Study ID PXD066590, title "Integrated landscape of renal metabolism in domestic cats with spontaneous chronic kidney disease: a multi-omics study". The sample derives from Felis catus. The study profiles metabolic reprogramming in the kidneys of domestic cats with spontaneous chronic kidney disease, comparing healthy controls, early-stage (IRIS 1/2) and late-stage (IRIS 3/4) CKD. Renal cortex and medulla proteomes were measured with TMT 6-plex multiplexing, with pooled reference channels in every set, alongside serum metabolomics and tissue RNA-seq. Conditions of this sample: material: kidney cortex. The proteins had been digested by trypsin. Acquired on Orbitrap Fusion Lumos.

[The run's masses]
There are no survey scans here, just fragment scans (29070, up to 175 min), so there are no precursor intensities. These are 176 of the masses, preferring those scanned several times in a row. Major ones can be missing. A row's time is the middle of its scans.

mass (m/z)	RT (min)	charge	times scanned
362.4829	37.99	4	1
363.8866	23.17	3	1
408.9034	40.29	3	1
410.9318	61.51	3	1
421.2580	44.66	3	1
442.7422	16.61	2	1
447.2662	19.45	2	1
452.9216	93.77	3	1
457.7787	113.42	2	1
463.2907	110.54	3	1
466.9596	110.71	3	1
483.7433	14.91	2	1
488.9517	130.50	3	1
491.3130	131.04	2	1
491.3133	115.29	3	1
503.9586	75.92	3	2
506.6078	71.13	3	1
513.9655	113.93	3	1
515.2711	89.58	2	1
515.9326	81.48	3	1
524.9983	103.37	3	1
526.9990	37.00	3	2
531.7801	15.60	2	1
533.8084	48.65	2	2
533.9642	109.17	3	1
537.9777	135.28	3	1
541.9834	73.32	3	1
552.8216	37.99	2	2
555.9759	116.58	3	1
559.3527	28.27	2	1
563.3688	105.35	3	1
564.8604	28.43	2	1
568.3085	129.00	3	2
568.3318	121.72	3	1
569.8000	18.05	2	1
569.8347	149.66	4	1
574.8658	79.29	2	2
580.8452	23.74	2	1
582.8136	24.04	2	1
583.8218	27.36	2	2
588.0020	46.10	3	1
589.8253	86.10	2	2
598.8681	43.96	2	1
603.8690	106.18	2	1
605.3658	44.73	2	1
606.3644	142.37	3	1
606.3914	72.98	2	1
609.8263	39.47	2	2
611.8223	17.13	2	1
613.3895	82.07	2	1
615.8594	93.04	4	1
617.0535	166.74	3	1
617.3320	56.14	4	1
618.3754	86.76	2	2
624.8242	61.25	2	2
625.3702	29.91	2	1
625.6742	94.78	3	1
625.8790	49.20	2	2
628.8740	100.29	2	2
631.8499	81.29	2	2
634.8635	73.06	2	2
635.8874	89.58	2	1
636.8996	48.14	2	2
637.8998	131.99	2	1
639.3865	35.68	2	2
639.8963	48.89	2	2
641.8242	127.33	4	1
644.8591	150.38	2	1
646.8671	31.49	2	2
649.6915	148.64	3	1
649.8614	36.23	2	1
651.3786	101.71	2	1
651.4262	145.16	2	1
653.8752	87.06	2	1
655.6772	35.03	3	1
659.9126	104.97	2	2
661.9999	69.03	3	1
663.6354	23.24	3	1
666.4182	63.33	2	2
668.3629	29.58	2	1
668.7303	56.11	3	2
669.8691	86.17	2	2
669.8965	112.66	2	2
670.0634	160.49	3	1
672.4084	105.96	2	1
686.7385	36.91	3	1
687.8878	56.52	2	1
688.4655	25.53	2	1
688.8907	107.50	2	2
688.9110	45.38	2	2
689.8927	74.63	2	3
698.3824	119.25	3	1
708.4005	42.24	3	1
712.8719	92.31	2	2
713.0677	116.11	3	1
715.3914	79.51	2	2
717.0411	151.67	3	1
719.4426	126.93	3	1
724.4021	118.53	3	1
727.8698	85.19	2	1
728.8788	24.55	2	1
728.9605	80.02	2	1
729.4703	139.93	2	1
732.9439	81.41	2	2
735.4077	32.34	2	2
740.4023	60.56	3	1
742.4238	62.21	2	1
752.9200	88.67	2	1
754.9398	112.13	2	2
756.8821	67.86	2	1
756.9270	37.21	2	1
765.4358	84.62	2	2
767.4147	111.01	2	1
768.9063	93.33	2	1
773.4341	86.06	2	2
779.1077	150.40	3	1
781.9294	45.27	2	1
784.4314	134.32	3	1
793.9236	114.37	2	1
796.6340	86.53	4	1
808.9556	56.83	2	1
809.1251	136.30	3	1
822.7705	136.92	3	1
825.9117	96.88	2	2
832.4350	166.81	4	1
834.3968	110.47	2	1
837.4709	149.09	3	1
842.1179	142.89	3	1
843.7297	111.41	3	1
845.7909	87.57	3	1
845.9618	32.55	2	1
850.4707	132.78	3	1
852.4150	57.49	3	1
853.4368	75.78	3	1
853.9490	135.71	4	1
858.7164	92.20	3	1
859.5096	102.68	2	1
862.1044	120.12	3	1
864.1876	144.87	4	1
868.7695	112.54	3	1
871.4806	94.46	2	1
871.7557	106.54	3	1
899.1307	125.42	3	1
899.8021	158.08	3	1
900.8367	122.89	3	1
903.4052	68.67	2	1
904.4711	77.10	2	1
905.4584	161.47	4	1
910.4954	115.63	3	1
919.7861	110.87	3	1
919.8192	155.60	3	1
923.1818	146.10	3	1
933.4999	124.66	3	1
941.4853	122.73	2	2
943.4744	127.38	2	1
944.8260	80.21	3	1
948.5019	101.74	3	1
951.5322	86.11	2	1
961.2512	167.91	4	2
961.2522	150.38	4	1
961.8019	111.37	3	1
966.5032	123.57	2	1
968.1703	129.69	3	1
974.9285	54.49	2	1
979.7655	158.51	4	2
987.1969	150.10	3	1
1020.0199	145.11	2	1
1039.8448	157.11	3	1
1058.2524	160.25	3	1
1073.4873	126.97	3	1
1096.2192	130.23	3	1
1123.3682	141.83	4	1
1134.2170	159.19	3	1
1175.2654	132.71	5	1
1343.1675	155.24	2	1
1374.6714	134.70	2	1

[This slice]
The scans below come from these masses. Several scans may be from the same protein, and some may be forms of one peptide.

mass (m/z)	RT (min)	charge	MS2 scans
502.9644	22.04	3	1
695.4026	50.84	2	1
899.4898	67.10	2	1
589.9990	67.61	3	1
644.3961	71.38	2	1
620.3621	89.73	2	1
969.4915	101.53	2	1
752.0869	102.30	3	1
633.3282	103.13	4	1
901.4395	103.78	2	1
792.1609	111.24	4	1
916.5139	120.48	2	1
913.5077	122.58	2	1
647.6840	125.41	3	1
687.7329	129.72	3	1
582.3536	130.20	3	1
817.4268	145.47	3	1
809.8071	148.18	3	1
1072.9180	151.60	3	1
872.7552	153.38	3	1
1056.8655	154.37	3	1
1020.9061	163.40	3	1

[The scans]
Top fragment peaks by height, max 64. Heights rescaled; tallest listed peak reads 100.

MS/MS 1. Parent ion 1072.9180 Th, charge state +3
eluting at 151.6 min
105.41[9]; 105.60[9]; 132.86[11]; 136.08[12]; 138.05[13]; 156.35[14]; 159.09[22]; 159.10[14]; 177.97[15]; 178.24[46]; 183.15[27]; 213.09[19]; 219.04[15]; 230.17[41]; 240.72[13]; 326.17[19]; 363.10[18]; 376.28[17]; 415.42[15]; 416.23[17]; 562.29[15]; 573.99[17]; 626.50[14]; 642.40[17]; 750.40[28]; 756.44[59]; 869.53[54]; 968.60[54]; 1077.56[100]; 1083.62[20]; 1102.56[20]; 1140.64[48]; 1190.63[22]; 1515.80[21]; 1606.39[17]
Interpreted peaks: y7+ 750.40; y10+ 1077.56; y14+ 1515.80; b2+ 416.23; b4+ 642.40; b5+ 756.44; b6+ 869.53; b7+ 968.60; b8+ 1083.62; b9+ 1140.64; int. PD 213.09; int. PDI 326.17; immonium Y 136.08; tag ion 230.17
Likeliest peptide: [TMT6plex]-ADIINIVN[Deamidated]GPITYSPDILPMVGPHQGVR
Posterior probability: 90%
Protein: Dimethylglycine dehydrogenase (DMGDH, A0ABI7YBQ1)

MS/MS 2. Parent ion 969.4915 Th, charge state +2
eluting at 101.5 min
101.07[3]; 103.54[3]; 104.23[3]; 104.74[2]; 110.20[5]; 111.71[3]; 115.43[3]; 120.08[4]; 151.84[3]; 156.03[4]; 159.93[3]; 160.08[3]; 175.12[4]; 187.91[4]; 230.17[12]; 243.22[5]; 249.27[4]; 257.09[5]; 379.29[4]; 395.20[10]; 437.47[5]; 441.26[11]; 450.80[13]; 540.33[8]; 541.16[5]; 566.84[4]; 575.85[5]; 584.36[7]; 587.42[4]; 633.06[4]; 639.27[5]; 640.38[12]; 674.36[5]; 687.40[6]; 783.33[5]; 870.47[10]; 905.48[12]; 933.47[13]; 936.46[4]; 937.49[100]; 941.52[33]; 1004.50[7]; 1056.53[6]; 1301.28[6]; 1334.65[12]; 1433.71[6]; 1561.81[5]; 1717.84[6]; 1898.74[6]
Interpreted peaks: y1+ 175.12; y8+ 674.36; y10+ 870.47; y11+ 941.52; y12+ 1056.53; y14+ 1334.65; y15+ 1433.71; y17+ 1561.81; b3-CH4SO+ 441.26; b4-CH4SO+ 540.33; b5-CH4SO+ 687.40; b7-CH4SO+ 933.47; b8-CH4SO+ 1004.50; prec-CH4SO++ 937.49; immonium F 120.08; tag ion 230.17
Likeliest peptide: [TMT6plex]-M[Oxidation]GAVFMDAPVSGGVGAAR
Posterior probability: 90%
Protein: 3-hydroxyisobutyrate dehydrogenase (HIBADH, A0ABI7XB76)

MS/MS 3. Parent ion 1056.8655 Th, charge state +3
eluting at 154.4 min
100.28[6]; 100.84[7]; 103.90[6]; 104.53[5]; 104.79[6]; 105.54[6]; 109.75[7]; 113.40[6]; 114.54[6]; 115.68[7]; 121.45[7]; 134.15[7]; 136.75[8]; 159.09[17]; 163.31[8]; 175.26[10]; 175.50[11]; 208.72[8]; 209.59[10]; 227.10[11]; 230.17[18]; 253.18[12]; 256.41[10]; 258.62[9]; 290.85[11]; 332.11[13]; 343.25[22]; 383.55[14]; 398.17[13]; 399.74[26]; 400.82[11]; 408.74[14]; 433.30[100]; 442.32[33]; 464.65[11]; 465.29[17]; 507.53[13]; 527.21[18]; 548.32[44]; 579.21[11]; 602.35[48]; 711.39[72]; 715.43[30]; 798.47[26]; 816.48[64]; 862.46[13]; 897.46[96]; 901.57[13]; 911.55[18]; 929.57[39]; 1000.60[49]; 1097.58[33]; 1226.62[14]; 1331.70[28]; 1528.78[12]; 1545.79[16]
Interpreted peaks: y2+ 433.30; y3+ 548.32; y4+ 711.39; y5+ 897.46; y7+ 1097.58; y8+ 1226.62; b1+ 343.25; b2+ 442.32; b3+ 602.35; b4+ 715.43; b5+ 816.48; b6+ 929.57; b7+ 1000.60; b10+ 1331.70; b12+ 1545.79; b5-H2O+ 798.47; b6-H2O+ 911.55; a6+ 901.57; int. PE 227.10; int. TDD 332.11; int. PEGN 398.17; int. PEGNE 527.21; immonium W 159.09; tag ion 230.17
Likeliest peptide: [TMT6plex]-LVC[Carbamidomethyl]LTLATDDVDPEGNESIWYDGK[TMT6plex]
Posterior probability: 99%
Protein: Dimethylglycine dehydrogenase (DMGDH, A0ABI7YBQ1)

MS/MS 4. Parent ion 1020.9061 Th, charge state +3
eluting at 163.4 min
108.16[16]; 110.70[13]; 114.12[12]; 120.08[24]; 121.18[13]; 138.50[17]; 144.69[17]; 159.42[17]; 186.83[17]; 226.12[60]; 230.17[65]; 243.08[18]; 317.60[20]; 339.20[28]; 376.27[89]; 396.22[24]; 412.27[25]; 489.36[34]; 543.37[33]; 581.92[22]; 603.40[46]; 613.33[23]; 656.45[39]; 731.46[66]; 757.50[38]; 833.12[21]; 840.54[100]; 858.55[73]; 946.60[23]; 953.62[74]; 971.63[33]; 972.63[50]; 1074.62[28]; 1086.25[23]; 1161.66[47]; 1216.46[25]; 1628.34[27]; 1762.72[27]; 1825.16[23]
Interpreted peaks: y1+ 376.27; y2+ 489.36; y3+ 603.40; y4+ 731.46; y7+ 1074.62; y8+ 1161.66; b3+ 543.37; b4+ 656.45; b5+ 757.50; b6+ 858.55; b7+ 971.63; b2-H2O+ 412.27; b6-H2O+ 840.54; b7-H2O+ 953.62; int. PQ 226.12; int. IPQ 339.20; int. PQIG 396.22; tag ion 230.17
Likeliest peptide: [TMT6plex]-SLLLTTIPQIGSMEWSETLQNLK[TMT6plex]
Posterior probability: 99%
Protein: S-methyl-5'-thioadenosine phosphorylase (MTAP, A0ABI7Y5T0)

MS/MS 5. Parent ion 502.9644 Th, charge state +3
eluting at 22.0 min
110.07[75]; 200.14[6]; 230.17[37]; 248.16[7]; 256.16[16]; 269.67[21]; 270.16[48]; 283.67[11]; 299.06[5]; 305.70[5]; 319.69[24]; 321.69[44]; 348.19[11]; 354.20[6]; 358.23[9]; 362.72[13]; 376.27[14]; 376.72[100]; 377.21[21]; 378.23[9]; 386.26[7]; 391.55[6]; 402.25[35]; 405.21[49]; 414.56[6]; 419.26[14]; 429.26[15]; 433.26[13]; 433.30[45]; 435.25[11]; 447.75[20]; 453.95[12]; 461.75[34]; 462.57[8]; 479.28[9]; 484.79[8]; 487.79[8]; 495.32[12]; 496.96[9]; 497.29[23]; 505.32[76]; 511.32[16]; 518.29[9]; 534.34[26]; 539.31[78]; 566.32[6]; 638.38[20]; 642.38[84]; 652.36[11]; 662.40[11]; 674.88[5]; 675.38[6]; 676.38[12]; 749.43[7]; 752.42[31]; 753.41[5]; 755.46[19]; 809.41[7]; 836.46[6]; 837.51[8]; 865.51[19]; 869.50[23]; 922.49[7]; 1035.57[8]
Interpreted peaks: y2+ 505.32; y3+ 642.38; y3++ 321.69; y4+ 755.46; y4++ 378.23; y5+ 869.50; y5++ 435.25; y6++ 484.79; b2+ 402.25; b3+ 539.31; b3++ 270.16; b4+ 638.38; b4++ 319.69; b5+ 752.42; b5++ 376.72; b6+ 865.51; b6++ 433.26; a3+ 511.32; a6+ 837.51; prec-H2O+++ 496.96; prec-NH3+++ 497.29; int. HK[TMT6plex] 495.32; immonium H 110.07; tag ion 230.17
Likeliest peptide: [TMT6plex]-TAHVNIHK[TMT6plex]E
Posterior probability: 99%
Protein: EF-hand domain-containing protein (S100A12, A0ABI7X1Z7)

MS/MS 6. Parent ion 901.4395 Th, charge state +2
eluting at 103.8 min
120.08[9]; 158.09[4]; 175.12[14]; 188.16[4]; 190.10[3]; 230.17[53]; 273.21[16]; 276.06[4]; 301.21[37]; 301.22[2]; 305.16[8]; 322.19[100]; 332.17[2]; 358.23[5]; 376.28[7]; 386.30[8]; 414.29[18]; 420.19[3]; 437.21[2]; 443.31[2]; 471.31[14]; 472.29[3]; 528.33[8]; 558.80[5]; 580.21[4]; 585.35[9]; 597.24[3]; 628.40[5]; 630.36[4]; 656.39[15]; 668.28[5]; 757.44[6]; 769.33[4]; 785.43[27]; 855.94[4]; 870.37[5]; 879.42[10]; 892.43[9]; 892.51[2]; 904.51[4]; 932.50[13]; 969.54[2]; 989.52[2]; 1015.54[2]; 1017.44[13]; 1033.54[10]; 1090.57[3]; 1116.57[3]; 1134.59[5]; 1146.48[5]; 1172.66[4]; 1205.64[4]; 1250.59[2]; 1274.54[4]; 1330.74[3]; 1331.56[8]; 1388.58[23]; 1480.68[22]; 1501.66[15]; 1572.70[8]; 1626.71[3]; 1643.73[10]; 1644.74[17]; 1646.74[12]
Interpreted peaks: y1+ 175.12; y2+ 322.19; y3+ 437.21; y4+ 597.24; y5+ 668.28; y6+ 769.33; y7+ 870.37; y8+ 1017.44; y9+ 1146.48; y11+ 1274.54; y12+ 1331.56; y13+ 1388.58; y14+ 1501.66; b1+ 301.21; b2+ 414.29; b3+ 471.31; b4+ 528.33; b5+ 585.35; b6+ 656.39; b7+ 785.43; b8+ 932.50; b9+ 1033.54; b10+ 1134.59; b11+ 1205.64; b13+ 1480.68; y1-NH3+ 158.09; y2-NH3+ 305.16; y3-NH3+ 420.19; y4-NH3+ 580.21; b9-H2O+ 1015.54; b10-H2O+ 1116.57; a1+ 273.21; a2+ 386.30; a3+ 443.31; a6+ 628.40; a7+ 757.44; a8+ 904.51; prec-H2O++ 892.43; int. C[Carbamidomethyl]D 276.06; immonium F 120.08; tag ion 230.17
Likeliest peptide: [TMT6plex]-ALGGGAEFTTAC[Carbamidomethyl]DFR
Posterior probability: 99%
Protein: Ethylmalonyl-CoA decarboxylase (ECHDC1, A0ABI7XGP5)

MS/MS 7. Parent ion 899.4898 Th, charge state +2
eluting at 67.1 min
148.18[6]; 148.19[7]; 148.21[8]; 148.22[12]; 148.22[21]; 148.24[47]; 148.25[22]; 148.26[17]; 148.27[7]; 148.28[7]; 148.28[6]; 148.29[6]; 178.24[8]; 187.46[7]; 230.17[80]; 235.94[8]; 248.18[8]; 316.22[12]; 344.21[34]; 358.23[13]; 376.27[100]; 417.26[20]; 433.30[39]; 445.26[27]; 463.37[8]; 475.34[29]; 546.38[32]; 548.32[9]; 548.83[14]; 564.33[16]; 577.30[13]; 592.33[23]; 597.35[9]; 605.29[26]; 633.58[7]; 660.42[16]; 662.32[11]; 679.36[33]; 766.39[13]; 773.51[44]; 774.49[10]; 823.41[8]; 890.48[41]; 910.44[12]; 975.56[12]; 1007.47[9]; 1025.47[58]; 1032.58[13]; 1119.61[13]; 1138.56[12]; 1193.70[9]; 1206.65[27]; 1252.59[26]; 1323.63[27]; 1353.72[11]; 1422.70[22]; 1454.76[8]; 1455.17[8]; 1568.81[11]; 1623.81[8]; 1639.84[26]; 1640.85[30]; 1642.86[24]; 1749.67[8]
Interpreted peaks: y1+ 376.27; y2+ 475.34; y3+ 546.38; y4+ 660.42; y5+ 773.51; y7+ 975.56; y8+ 1032.58; y9+ 1119.61; y10+ 1206.65; y11+ 1353.72; y12+ 1454.76; b1+ 344.21; b2+ 445.26; b3+ 592.33; b4+ 679.36; b5+ 766.39; b6+ 823.41; b7+ 910.44; b8+ 1025.47; b9+ 1138.56; b10+ 1252.59; b11+ 1323.63; b12+ 1422.70; b8-H2O+ 1007.47; a1+ 316.22; a2+ 417.26; a3+ 564.33; prec-H2O++ 890.48; tag ion 230.17
Likeliest peptide: [TMT6plex]-NTFSSGSDLNAVK[TMT6plex]
Posterior probability: 99%
Protein: Ethylmalonyl-CoA decarboxylase (ECHDC1, A0ABI7XGP5)

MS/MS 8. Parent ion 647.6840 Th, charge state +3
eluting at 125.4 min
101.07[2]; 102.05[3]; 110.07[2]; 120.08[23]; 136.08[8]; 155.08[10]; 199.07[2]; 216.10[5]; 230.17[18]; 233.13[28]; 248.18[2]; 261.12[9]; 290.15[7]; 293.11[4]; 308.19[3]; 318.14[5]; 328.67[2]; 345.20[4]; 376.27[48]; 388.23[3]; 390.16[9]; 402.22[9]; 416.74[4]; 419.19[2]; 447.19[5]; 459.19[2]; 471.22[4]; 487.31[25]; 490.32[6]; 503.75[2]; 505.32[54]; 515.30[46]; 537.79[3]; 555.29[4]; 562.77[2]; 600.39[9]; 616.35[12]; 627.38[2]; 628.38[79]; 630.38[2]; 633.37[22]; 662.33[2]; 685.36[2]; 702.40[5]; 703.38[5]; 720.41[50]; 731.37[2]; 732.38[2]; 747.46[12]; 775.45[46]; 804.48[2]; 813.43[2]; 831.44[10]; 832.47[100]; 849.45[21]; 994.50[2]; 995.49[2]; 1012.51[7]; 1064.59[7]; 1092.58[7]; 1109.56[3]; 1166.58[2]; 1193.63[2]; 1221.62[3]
Interpreted peaks: y1+ 376.27; y2+ 505.32; y3+ 633.37; y4+ 720.41; y5+ 849.45; y6+ 1012.51; y7+ 1109.56; y7++ 555.29; y8+ 1166.58; b1+ 345.20; b2+ 402.22; b3+ 515.30; b4+ 628.38; b5+ 775.45; b6+ 832.47; b8+ 1092.58; b9+ 1221.62; y3-NH3+ 616.35; y3-H2O++ 308.19; y4-H2O+ 702.40; y4-NH3+ 703.38; y5-H2O+ 831.44; y6-H2O+ 994.50; y6-NH3+ 995.49; a3+ 487.31; a4+ 600.39; a5+ 747.46; a6+ 804.48; a8+ 1064.59; a9+ 1193.63; int. GP 155.08; int. SQ 216.10; int. PY-CO 233.13; int. PY 261.12; int. YE 293.11; int. GPY 318.14; int. PYE 390.16; int. GPYE 447.19; immonium Q 101.07; immonium E 102.05; immonium F 120.08; immonium Y 136.08; tag ion 230.17
Likeliest peptide: [TMT6plex]-DGLLFGPYESQEK[TMT6plex]
Posterior probability: 99%
Protein: Dimethylglycine dehydrogenase (DMGDH, A0ABI7YBQ1)

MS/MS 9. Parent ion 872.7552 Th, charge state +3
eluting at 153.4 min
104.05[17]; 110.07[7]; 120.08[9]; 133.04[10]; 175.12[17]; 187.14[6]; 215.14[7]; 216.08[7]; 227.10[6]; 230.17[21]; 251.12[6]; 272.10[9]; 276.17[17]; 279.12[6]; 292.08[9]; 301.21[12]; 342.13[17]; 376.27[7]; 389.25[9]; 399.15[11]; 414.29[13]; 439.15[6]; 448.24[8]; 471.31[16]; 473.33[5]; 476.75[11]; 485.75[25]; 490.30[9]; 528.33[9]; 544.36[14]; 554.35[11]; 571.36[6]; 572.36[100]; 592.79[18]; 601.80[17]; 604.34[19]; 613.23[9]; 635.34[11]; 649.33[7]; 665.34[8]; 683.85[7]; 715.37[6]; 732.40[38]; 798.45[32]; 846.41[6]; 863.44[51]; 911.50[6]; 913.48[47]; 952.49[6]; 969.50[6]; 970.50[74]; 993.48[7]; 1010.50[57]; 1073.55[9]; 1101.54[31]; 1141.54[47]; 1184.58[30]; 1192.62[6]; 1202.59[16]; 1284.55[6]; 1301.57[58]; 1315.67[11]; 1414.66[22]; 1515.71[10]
Interpreted peaks: y1+ 175.12; y2+ 276.17; y3+ 389.25; y4+ 490.30; y5+ 604.34; y6+ 732.40; y7+ 863.44; y8+ 1010.50; y9+ 1141.54; y10+ 1301.57; y11+ 1414.66; y12+ 1515.71; b1+ 301.21; b2+ 414.29; b3+ 471.31; b4+ 572.36; b6+ 798.45; b7+ 913.48; b8+ 970.50; b9+ 1101.54; b10+ 1202.59; b11+ 1315.67; y6-NH3+ 715.37; y7-NH3+ 846.41; y8-NH3+ 993.48; y10-NH3+ 1284.55; b4-H2O+ 554.35; b8-H2O+ 952.49; b10-H2O+ 1184.58; a4+ 544.36; a9+ 1073.55; int. TL-CO 187.14; int. TL 215.14; int. PE 227.10; int. MF-CO 251.12; int. MF 279.12; int. C[Carbamidomethyl]M 292.08; int. PED 342.13; int. PEDG 399.15; int. C[Carbamidomethyl]MF 439.15; immonium M 104.05; immonium F 120.08; immonium C(cam) 133.04; tag ion 230.17
Likeliest peptide: [TMT6plex]-ALGTPEDGMTLC[Carbamidomethyl]MFMQNTLTR
Posterior probability: 99%
Protein: Ethylmalonyl-CoA decarboxylase (ECHDC1, A0ABI7XGP5)

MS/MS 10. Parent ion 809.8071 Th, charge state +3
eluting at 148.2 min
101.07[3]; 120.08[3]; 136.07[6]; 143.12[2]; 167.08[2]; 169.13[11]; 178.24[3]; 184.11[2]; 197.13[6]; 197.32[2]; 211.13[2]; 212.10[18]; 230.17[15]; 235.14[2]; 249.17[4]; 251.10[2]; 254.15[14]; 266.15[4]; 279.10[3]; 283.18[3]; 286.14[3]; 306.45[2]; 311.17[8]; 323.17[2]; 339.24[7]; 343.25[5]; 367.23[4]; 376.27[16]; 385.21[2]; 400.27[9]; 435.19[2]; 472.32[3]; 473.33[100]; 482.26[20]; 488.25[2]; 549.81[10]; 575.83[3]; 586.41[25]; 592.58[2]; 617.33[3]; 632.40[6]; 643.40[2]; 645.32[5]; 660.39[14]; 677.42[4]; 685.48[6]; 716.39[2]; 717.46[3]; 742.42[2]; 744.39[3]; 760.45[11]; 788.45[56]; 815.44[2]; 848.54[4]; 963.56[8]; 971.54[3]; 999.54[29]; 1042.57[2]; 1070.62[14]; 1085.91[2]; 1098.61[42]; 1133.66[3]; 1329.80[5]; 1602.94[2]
Interpreted peaks: y1+ 376.27; y2+ 473.33; y3+ 586.41; y4+ 685.48; y5+ 848.54; y6+ 963.56; y10+ 1329.80; b1+ 343.25; b2+ 400.27; b4+ 660.39; b5+ 788.45; b7+ 999.54; b8+ 1098.61; a4+ 632.40; a5+ 760.45; a7+ 971.54; a8+ 1070.62; int. VP-CO 169.13; int. PN-CO 184.11; int. VP 197.13; int. PN 212.10; int. DY-CO 251.10; int. PVG 254.15; int. DY 279.10; int. GID 286.14; int. PNV 311.17; int. PVGI 367.23; int. VGID 385.21; int. PVGID 482.26; int. PVGIDY 645.32; immonium Q 101.07; immonium Y 136.07; tag ion 230.17
Likeliest peptide: [TMT6plex]-IGPYQPNVPVGIDYVIPK[TMT6plex]
Posterior probability: 99%
Protein: Matrin 3 (MATR3, A0ABI7ZM62)

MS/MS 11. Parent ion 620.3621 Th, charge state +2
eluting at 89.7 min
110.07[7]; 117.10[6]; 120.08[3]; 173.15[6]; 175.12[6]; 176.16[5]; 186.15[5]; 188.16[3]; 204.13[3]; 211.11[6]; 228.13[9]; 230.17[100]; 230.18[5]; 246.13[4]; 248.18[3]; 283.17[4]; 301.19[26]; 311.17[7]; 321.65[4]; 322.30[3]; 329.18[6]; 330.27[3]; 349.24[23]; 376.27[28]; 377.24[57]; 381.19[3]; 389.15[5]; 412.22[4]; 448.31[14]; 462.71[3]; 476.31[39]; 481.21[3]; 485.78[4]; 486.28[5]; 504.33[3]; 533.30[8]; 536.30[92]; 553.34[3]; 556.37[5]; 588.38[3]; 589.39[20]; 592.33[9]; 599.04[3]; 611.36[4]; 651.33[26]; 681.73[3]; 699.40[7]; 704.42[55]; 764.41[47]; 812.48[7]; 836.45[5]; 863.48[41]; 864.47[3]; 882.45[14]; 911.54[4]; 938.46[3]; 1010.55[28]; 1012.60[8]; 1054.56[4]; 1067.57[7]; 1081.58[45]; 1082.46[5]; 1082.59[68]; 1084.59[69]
Interpreted peaks: y1+ 376.27; y3+ 504.33; y5+ 764.41; y6+ 863.48; b1+ 377.24; b2+ 476.31; a1+ 349.24; a2+ 448.31; prec-H2O++ 611.36; int. MEAG 389.15; immonium F 120.08; tag ion 230.17
Likeliest peptide: [TMT6plex]-FVMEAGK[TMT6plex]
Posterior probability: 80%
Protein: Beta-mannosidase (MANBA, A0ABI7YBW0), if the peptide is right

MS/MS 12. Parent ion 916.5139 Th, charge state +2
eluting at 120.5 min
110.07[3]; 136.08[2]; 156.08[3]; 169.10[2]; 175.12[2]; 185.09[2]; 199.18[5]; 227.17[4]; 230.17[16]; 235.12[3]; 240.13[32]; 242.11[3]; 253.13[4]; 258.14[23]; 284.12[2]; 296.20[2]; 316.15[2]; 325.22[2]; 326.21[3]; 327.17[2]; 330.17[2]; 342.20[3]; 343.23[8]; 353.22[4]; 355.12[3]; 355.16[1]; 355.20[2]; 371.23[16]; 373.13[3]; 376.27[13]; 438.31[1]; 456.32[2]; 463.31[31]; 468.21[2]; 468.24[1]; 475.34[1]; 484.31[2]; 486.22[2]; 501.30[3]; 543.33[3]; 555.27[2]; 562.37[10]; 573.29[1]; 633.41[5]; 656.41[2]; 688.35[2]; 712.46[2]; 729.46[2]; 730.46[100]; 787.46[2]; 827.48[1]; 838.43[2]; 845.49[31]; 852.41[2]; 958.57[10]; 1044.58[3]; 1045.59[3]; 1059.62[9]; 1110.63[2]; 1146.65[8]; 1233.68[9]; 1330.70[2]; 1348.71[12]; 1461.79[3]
Interpreted peaks: y1+ 376.27; y2+ 463.31; y3+ 562.37; y4+ 633.41; y5+ 730.46; y6+ 845.49; y7+ 958.57; y8+ 1059.62; y9+ 1146.65; y10+ 1233.68; y11+ 1348.71; y12+ 1461.79; b3+ 258.14; b4+ 371.23; b5+ 484.31; y5-H2O+ 712.46; y6-H2O+ 827.48; y11-H2O+ 1330.70; b3-H2O+ 240.13; b4-H2O+ 353.22; a4+ 343.23; a5+ 456.32; int. PA 169.10; int. LL-CO 199.18; int. LL 227.17; int. DPA 284.12; int. IDS 316.15; int. TID 330.17; int. LID 342.20; int. PAVS 355.20; tag ion 230.17
Likeliest peptide: GSLLIDSSTIDPAVSK[TMT6plex]
Posterior probability: 99%
Protein: 3-hydroxyisobutyrate dehydrogenase (HIBADH, A0ABI7XB76)

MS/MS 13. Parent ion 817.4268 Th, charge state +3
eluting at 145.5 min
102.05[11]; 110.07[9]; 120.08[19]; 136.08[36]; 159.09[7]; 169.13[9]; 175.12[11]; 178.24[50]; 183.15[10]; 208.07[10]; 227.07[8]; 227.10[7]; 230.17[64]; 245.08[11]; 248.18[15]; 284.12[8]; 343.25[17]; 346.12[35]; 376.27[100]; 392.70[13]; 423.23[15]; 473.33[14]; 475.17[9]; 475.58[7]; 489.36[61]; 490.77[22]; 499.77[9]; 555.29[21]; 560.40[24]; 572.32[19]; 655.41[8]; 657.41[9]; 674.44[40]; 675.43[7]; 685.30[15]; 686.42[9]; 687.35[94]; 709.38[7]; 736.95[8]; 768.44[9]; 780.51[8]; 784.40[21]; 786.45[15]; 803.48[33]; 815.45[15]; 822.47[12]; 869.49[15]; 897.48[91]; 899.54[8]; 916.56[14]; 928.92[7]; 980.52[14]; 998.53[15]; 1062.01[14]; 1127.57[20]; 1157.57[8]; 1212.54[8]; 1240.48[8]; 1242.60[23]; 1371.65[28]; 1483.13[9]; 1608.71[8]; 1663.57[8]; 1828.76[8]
Interpreted peaks: y1+ 376.27; y2+ 489.36; y3+ 560.40; y4+ 674.44; y5+ 803.48; y6+ 916.56; b1+ 343.25; b3+ 572.32; b4+ 687.35; b5+ 784.40; b6+ 897.48; b7+ 998.53; b8+ 1127.57; b9+ 1242.60; b10+ 1371.65; y4-NH3+ 657.41; y5-NH3+ 786.45; y6-NH3+ 899.54; b7-H2O+ 980.52; a6+ 869.49; int. ED-H2O 227.07; int. ED 245.08; int. TED 346.12; int. TEDE 475.17; int. PITEDE 685.30; immonium E 102.05; immonium Y 136.08; tag ion 230.17
Likeliest peptide: [TMT6plex]-LNDDPITEDEYLENALK[TMT6plex]
Posterior probability: 99%
Protein: GB1/RHD3-type G domain-containing protein (GBP6, A0ABI7YYN4)

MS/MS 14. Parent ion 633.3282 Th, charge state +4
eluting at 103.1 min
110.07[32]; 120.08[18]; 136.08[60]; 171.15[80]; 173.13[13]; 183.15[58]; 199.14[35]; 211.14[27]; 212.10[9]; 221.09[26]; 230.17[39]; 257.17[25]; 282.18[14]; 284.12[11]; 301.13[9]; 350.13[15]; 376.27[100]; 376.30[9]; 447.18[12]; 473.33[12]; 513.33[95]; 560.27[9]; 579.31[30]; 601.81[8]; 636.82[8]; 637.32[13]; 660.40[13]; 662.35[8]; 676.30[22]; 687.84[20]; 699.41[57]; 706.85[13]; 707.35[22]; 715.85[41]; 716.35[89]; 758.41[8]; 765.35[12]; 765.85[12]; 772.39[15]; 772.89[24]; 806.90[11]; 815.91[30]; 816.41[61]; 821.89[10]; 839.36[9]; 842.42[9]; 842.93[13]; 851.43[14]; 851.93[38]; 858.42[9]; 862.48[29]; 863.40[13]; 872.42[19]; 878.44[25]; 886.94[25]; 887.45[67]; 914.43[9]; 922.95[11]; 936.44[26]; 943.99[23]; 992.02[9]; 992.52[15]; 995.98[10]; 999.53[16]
Interpreted peaks: y1+ 376.27; y2+ 513.33; y2++ 257.17; y3+ 699.41; y4+ 862.48; y5+ 999.53; y7++ 579.31; y8++ 636.82; y10++ 715.85; y11++ 772.39; y12++ 815.91; y13++ 851.43; y14++ 886.94; y16++ 992.02; b2+ 199.14; b7+ 758.41; y10-H2O++ 706.85; y12-H2O++ 806.90; y13-H2O++ 842.42; y14-NH3++ 878.44; a2+ 171.15; int. PI-CO 183.15; int. PI 211.14; int. YG 221.09; int. PIA 282.18; int. GEP 284.12; int. HY 301.13; int. YGE 350.13; int. YGEP 447.18; immonium H 110.07; immonium Y 136.08; tag ion 230.17; y8++ iso1 637.32; y10-H2O++ iso1 707.35; y11++ iso1 772.89; y13-H2O++ iso1 842.93; y16++ iso1 992.52
Likeliest peptide: VVYGEPIAASLGTDGTHYWHK[TMT6plex]
Posterior probability: 99%
Protein: Dihydropyrimidinase (DPYS, I4DDA6)

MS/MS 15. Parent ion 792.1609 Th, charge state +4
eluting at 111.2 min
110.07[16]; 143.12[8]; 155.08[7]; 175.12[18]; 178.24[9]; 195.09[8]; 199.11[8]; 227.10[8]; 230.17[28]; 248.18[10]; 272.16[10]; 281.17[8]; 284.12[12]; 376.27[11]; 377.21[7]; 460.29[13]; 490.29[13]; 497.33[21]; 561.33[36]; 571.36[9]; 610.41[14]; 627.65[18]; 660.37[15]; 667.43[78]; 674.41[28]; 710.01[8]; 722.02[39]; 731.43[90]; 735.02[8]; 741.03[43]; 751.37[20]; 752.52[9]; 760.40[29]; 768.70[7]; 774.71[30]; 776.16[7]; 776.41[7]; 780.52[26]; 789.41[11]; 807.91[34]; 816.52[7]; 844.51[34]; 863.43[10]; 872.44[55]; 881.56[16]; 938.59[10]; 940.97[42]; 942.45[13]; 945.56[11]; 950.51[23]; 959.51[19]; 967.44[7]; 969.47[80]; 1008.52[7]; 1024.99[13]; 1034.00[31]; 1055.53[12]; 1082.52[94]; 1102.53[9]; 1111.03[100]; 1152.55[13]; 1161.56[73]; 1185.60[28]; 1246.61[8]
Interpreted peaks: y1+ 175.12; y4+ 460.29; y6+ 660.37; y7+ 789.41; y9+ 959.51; y11+ 1185.60; y13++ 751.37; y14++ 807.91; y15++ 872.44; y16++ 940.97; y16+++ 627.65; y17++ 969.47; y18++ 1034.00; y19++ 1082.52; y19+++ 722.02; y20++ 1111.03; y20+++ 741.03; y21++ 1161.56; y21+++ 774.71; y23++ 1246.61; b1+ 377.21; b2+ 490.29; b3+ 561.33; b4+ 674.41; b5+ 731.43; b6+ 844.51; b7+ 945.56; y15-H2O++ 863.43; y18-H2O++ 1024.99; y20-NH3++ 1102.53; y21-H2O++ 1152.55; b3-CH4SO+ 497.33; b4-CH4SO+ 610.41; b5-CH4SO+ 667.43; b6-CH4SO+ 780.52; b7-CH4SO+ 881.56; b8-CH4SO+ 938.59; a6+ 816.52; prec-CH4SO++++ 776.16; int. GP 155.08; int. GH 195.09; int. PE-CO 199.11; int. PE 227.10; int. GIT 272.16; int. GPE 284.12; immonium H 110.07; tag ion 230.17; prec-CH4SO++++ iso1 776.41
Likeliest peptide: [TMT6plex]-M[Oxidation]LALGITGPEGHELC[Carbamidomethyl]RPEAVEAEATLR
Posterior probability: 99%
Protein: Dihydropyrimidinase (DPYS, I4DDA6)

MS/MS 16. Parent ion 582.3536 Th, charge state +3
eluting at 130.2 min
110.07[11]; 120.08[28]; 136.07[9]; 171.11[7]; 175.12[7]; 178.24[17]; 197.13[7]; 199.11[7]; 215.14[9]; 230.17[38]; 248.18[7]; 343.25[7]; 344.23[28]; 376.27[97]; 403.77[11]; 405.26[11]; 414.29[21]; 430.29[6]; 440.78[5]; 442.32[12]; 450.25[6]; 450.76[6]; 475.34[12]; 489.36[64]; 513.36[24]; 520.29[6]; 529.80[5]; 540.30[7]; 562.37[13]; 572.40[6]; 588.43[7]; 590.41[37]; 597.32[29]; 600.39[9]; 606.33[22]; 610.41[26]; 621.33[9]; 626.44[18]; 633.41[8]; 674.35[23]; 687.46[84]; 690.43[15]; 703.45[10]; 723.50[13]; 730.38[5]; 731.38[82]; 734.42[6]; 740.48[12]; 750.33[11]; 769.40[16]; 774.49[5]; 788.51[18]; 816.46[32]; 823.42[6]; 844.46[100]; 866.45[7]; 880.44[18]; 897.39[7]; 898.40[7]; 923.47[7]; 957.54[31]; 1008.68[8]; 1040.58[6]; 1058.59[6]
Interpreted peaks: y1+ 376.27; y2+ 489.36; y3+ 588.43; y4+ 703.45; y5+ 774.49; b1+ 343.25; b2+ 442.32; b3+ 513.36; b4+ 626.44; b5+ 740.48; tag ion 230.17
Likeliest peptide: [TMT6plex]-IVAINC[Carbamidomethyl]AADVLK[TMT6plex]
Posterior probability: 99%
Protein: Ecm29 proteasome adaptor and scaffold (ECPAS, A0ABI7WG39)
Probably mixed in: [TMT6plex]-FYGPEGPYGVFAGR/3 at m/z 582.63, with y1+ 175.12; y4+ 450.25; b2+ 540.30; b3+ 597.32; y6+ 606.33; y7+ 769.40; b5+ 823.42; y8+ 866.45; b6+ 880.44; y9+ 923.47

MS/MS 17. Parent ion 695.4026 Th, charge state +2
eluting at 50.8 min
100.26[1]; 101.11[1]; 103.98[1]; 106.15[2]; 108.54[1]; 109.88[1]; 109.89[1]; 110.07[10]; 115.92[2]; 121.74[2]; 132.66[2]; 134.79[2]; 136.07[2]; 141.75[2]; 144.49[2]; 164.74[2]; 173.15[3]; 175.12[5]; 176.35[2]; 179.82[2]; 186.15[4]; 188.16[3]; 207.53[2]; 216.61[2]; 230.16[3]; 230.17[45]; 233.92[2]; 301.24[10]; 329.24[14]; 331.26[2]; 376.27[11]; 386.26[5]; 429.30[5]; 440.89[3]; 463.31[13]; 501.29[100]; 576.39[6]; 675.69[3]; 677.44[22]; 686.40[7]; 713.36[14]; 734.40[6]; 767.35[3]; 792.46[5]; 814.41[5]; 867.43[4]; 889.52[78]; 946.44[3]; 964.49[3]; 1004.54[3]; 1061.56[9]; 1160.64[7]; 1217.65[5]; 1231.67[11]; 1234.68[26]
Interpreted peaks: y1+ 376.27; y2+ 463.31; y3+ 576.39; y4+ 677.44; y5+ 792.46; y6+ 889.52; y7+ 1004.54; y8+ 1061.56; b1+ 329.24; b2+ 386.26; b3+ 501.29; b5+ 713.36; b6+ 814.41; a1+ 301.24; prec-H2O++ 686.40; tag ion 230.17
Likeliest peptide: [TMT6plex]-VGDPDTLSK[TMT6plex]
Posterior probability: 99%
Protein: EF-hand domain-containing protein (S100A12, A0ABI7X1Z7)

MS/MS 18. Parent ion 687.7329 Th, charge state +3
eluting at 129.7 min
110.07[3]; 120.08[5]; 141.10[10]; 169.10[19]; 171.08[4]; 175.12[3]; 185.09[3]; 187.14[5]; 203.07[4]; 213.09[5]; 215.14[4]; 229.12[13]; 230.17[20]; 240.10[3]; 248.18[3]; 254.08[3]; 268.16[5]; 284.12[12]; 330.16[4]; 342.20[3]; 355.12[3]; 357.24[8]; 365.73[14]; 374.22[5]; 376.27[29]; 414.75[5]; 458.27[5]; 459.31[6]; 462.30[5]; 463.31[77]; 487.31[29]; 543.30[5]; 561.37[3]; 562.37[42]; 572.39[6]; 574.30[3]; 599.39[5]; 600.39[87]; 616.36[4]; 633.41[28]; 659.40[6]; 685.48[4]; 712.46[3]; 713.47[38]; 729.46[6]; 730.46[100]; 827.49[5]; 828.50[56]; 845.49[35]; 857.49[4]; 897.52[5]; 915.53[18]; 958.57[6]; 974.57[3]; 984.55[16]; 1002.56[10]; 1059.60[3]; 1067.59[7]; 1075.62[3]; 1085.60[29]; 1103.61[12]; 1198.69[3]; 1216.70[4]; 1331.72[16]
Against scan 12, this peptide measures about 229.16 Da heavier. Shared peaks include scan 12's y1+, y2+, y3+, y4+, y5+, y6+ and y7+. Shifted by that mass: scan 12's b3+ to 487.31, b4+ to 600.39, b5+ to 713.47.
Interpreted peaks: y1+ 376.27; y2+ 463.31; y3+ 562.37; y4+ 633.41; y5+ 730.46; y5++ 365.73; y6+ 845.49; y7+ 958.57; b2+ 374.22; b3+ 487.31; b4+ 600.39; b5+ 713.47; b6+ 828.50; b7+ 915.53; b8+ 1002.56; b9+ 1103.61; b10+ 1216.70; b11+ 1331.72; b7-H2O+ 897.52; b8-H2O+ 984.55; b9-H2O+ 1085.60; b10-H2O+ 1198.69; a3+ 459.31; a4+ 572.39; a5+ 685.48; a8+ 974.57; a9+ 1075.62; int. PA-CO 141.10; int. PA 169.10; int. DP-CO 185.09; int. TI-CO 187.14; int. DS 203.07; int. DP 213.09; int. TI 215.14; int. ID 229.12; int. PAV 268.16; int. DPA 284.12; int. TID 330.16; int. LID 342.20; tag ion 230.17
Likeliest peptide: [TMT6plex]-GSLLIDSSTIDPAVSK[TMT6plex]
Posterior probability: 99%
Protein: 3-hydroxyisobutyrate dehydrogenase (HIBADH, A0ABI7XB76)

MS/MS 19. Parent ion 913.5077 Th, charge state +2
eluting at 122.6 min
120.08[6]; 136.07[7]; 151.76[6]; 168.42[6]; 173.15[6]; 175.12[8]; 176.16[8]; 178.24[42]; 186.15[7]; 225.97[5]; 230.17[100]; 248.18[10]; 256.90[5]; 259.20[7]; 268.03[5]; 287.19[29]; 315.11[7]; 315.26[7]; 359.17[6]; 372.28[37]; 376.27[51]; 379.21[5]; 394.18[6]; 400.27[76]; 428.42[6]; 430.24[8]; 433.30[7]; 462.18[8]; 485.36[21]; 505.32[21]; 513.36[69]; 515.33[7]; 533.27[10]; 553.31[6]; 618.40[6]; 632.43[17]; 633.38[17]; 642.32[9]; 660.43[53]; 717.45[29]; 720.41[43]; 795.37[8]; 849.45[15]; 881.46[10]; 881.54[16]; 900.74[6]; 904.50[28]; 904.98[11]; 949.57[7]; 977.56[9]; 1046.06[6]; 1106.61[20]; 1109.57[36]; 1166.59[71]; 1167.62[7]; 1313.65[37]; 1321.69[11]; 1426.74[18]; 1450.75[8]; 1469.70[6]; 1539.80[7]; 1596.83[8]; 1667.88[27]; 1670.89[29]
Against scan 8, the neutral mass is about 115.03 Da lighter. Shared peaks include that scan's y1+, y2+, y3+, y4+, y5+, y7+ and y8+. Moved by the same mass: that scan's b2+ to 287.19 (b1+ here), b3+ to 400.27 (b2+ here), b4+ to 513.36 (b3+ here), b5+ to 660.43 (b4+ here), b6+ to 717.45 (b5+ here).
Interpreted peaks: y1+ 376.27; y2+ 505.32; y3+ 633.38; y4+ 720.41; y5+ 849.45; y7+ 1109.57; y8+ 1166.59; y9+ 1313.65; y10+ 1426.74; b1+ 287.19; b2+ 400.27; b3+ 513.36; b4+ 660.43; b5+ 717.45; b7+ 977.56; b8+ 1106.61; b10+ 1321.69; b11+ 1450.75; a1+ 259.20; a2+ 372.28; a3+ 485.36; a4+ 632.43; a7+ 949.57; prec-H2O++ 904.50; immonium F 120.08; immonium Y 136.07; tag ion 230.17
Likeliest peptide: [TMT6plex]-GLLFGPYESQEK[TMT6plex]
Posterior probability: 99%
Protein: Dimethylglycine dehydrogenase (DMGDH, A0ABI7YBQ1)

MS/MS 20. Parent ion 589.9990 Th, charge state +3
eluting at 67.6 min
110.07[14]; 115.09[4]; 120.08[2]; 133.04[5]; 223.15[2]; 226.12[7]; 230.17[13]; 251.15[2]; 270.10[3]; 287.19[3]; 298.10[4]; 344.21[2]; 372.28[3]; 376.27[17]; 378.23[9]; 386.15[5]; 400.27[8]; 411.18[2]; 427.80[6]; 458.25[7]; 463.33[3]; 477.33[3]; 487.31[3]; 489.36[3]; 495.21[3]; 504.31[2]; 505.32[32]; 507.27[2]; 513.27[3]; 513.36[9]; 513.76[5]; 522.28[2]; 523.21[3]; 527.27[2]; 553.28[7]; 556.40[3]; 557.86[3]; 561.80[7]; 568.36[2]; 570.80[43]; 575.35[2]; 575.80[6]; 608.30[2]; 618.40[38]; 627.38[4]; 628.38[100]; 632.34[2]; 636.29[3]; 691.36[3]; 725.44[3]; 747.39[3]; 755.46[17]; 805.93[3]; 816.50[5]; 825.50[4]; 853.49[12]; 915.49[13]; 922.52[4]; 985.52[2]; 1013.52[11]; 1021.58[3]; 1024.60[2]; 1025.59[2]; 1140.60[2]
Interpreted peaks: y1+ 376.27; y2+ 505.32; y3+ 618.40; y4+ 755.46; y4++ 378.23; y5+ 915.49; y5++ 458.25; y6++ 522.28; y7+ 1140.60; y7++ 570.80; b1+ 287.19; b2+ 400.27; b3+ 513.36; b4+ 628.38; b5+ 725.44; b6+ 853.49; b7+ 1013.52; b8++ 575.80; b9++ 632.34; y2-H2O+ 487.31; y6-H2O++ 513.27; y6-NH3++ 513.76; y7-H2O++ 561.80; a2+ 372.28; a6+ 825.50; int. HL-CO 223.15; int. PQ 226.12; int. HL 251.15; int. C[Carbamidomethyl]H-CO 270.10; int. C[Carbamidomethyl]H 298.10; int. PQC[Carbamidomethyl] 386.15; int. C[Carbamidomethyl]HL 411.18; int. PQC[Carbamidomethyl]H 523.21; int. PQC[Carbamidomethyl]HL 636.29; immonium H 110.07; immonium C(cam) 133.04; tag ion 230.17
Likeliest peptide: [TMT6plex]-GLLDPQC[Carbamidomethyl]HLEK[TMT6plex]
Posterior probability: 99%
Protein: Ribonuclease inhibitor (RNH1, A0ABI7W5Q9)

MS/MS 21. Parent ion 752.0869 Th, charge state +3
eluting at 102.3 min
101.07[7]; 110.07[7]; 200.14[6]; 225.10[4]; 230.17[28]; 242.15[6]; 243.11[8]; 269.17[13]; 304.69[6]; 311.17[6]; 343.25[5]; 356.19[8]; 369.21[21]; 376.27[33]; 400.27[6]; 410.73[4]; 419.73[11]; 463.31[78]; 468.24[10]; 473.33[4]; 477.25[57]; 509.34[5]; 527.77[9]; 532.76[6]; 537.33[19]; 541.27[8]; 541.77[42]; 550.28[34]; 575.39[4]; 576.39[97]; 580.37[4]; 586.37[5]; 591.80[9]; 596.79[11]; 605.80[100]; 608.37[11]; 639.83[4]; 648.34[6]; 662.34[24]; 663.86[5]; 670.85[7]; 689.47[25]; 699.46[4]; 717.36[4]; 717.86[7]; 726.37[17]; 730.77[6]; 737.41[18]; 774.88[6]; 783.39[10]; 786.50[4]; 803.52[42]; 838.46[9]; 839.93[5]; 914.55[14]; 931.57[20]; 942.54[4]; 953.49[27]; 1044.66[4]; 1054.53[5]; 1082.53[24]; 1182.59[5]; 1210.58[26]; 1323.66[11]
Interpreted peaks: y1+ 376.27; y2+ 463.31; y3+ 576.39; y4+ 689.47; y5+ 803.52; y6+ 931.57; y7+ 1044.66; b1+ 343.25; b2+ 400.27; b3+ 537.33; b3++ 269.17; b4+ 608.37; b4++ 304.69; b5+ 737.41; b5++ 369.21; b6+ 838.46; b6++ 419.73; b7+ 953.49; b7++ 477.25; b8+ 1082.53; b8++ 541.77; b9+ 1210.58; b9++ 605.80; b10+ 1323.66; b10++ 662.34; b11++ 726.37; b12++ 783.39; b13++ 839.93; y5-NH3+ 786.50; y6-NH3+ 914.55; b6-H2O++ 410.73; b7-H2O++ 468.24; b8-H2O++ 532.76; b9-H2O++ 596.79; b11-H2O++ 717.36; b11-NH3++ 717.86; b12-NH3++ 774.88; a3+ 509.34; a4+ 580.37; a8+ 1054.53; a9+ 1182.59; int. QL 242.15; int. QN 243.11; int. LQN 356.19; immonium Q 101.07; immonium H 110.07; tag ion 230.17
Likeliest peptide: [TMT6plex]-LGHAETDEQLQNIISK[TMT6plex]
Posterior probability: 99%
Protein: Ecm29 proteasome adaptor and scaffold (ECPAS, A0ABI7WG39)

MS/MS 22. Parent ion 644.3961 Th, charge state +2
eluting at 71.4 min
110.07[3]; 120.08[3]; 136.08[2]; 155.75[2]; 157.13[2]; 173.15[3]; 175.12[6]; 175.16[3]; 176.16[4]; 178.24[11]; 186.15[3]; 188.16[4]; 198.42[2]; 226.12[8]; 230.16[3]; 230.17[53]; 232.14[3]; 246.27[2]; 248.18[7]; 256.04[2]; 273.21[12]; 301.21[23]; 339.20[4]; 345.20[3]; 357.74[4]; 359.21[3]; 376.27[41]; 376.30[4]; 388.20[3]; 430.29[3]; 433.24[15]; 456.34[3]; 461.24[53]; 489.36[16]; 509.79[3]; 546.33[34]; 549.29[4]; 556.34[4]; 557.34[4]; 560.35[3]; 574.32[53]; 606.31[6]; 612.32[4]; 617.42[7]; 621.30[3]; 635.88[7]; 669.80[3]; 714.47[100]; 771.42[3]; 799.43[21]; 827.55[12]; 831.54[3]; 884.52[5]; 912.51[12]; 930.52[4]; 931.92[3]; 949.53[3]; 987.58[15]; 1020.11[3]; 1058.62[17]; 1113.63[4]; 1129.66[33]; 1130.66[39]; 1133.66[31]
Interpreted peaks: y1+ 376.27; y2+ 489.36; y3+ 617.42; y4+ 714.47; y4++ 357.74; y5+ 827.55; y6+ 987.58; b1+ 301.21; b2+ 461.24; b3+ 574.32; b5+ 799.43; b6+ 912.51; a1+ 273.21; a2+ 433.24; a3+ 546.33; a6+ 884.52; prec-NH3++ 635.88; int. PQ 226.12; int. LPQ 339.20; tag ion 230.17
Likeliest peptide: [TMT6plex]-AC[Carbamidomethyl]LPQIK[TMT6plex]
Posterior probability: 99%
Protein: C2 domain-containing protein (CPNE3, A0ABI7XRD3)

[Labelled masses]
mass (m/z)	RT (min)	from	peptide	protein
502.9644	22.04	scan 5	[TMT6plex]-TAHVNIHK[TMT6plex]E	S100A12
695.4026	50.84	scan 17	[TMT6plex]-VGDPDTLSK[TMT6plex]	S100A12
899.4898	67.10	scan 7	[TMT6plex]-NTFSSGSDLNAVK[TMT6plex]	ECHDC1
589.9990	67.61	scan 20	[TMT6plex]-GLLDPQC[Carbamidomethyl]HLEK[TMT6plex]	RNH1
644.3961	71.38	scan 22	[TMT6plex]-AC[Carbamidomethyl]LPQIK[TMT6plex]	CPNE3
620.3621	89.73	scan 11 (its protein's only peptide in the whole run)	[TMT6plex]-FVMEAGK[TMT6plex] (uncertain)	MANBA, if the peptide is right (rests on one peptide)
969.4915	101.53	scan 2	[TMT6plex]-M[Oxidation]GAVFMDAPVSGGVGAAR	HIBADH
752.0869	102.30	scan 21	[TMT6plex]-LGHAETDEQLQNIISK[TMT6plex]	ECPAS
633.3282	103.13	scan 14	VVYGEPIAASLGTDGTHYWHK[TMT6plex]	DPYS
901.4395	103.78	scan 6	[TMT6plex]-ALGGGAEFTTAC[Carbamidomethyl]DFR	ECHDC1
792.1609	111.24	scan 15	[TMT6plex]-M[Oxidation]LALGITGPEGHELC[Carbamidomethyl]RPEAVEAEATLR	DPYS
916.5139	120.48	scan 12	GSLLIDSSTIDPAVSK[TMT6plex]	HIBADH
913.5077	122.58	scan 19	[TMT6plex]-GLLFGPYESQEK[TMT6plex]	DMGDH
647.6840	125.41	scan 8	[TMT6plex]-DGLLFGPYESQEK[TMT6plex]	DMGDH
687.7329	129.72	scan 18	[TMT6plex]-GSLLIDSSTIDPAVSK[TMT6plex]	HIBADH
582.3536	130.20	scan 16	[TMT6plex]-IVAINC[Carbamidomethyl]AADVLK[TMT6plex]	ECPAS
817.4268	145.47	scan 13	[TMT6plex]-LNDDPITEDEYLENALK[TMT6plex]	GBP6
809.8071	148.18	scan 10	[TMT6plex]-IGPYQPNVPVGIDYVIPK[TMT6plex]	MATR3
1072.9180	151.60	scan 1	[TMT6plex]-ADIINIVN[Deamidated]GPITYSPDILPMVGPHQGVR	DMGDH
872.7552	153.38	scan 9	[TMT6plex]-ALGTPEDGMTLC[Carbamidomethyl]MFMQNTLTR	ECHDC1
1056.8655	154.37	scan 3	[TMT6plex]-LVC[Carbamidomethyl]LTLATDDVDPEGNESIWYDGK[TMT6plex]	DMGDH
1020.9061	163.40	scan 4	[TMT6plex]-SLLLTTIPQIGSMEWSETLQNLK[TMT6plex]	MTAP

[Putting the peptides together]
- Scans 1, 3, 8 and 19: 4 peptides of Dimethylglycine dehydrogenase (DMGDH, A0ABI7YBQ1). These scans cover residues 303-315, 360-387 and 770-793 of its 864 residues.
- Scans 2, 12 and 18: 2 peptides of 3-hydroxyisobutyrate dehydrogenase (HIBADH, A0ABI7XB76). These scans cover residues 126-141 and 150-167 of its 336 residues.
- Scans 5 and 17: 2 peptides of EF-hand domain-containing protein (S100A12, A0ABI7X1Z7). These scans cover residues 31-39 and 93-101 of its 101 residues.
- Scans 6, 7 and 9: 3 peptides of Ethylmalonyl-CoA decarboxylase (ECHDC1, A0ABI7XGP5). These scans cover residues 109-142 and 158-172 of its 307 residues.
- Scans 14 and 15: 2 peptides of Dihydropyrimidinase (DPYS, I4DDA6). These scans cover residues 206-232 and 267-287 of its 519 residues.
- Scans 16 and 21: 2 peptides of Ecm29 proteasome adaptor and scaffold (ECPAS, A0ABI7WG39). These scans cover residues 23-38 and 1633-1644 of its 1845 residues.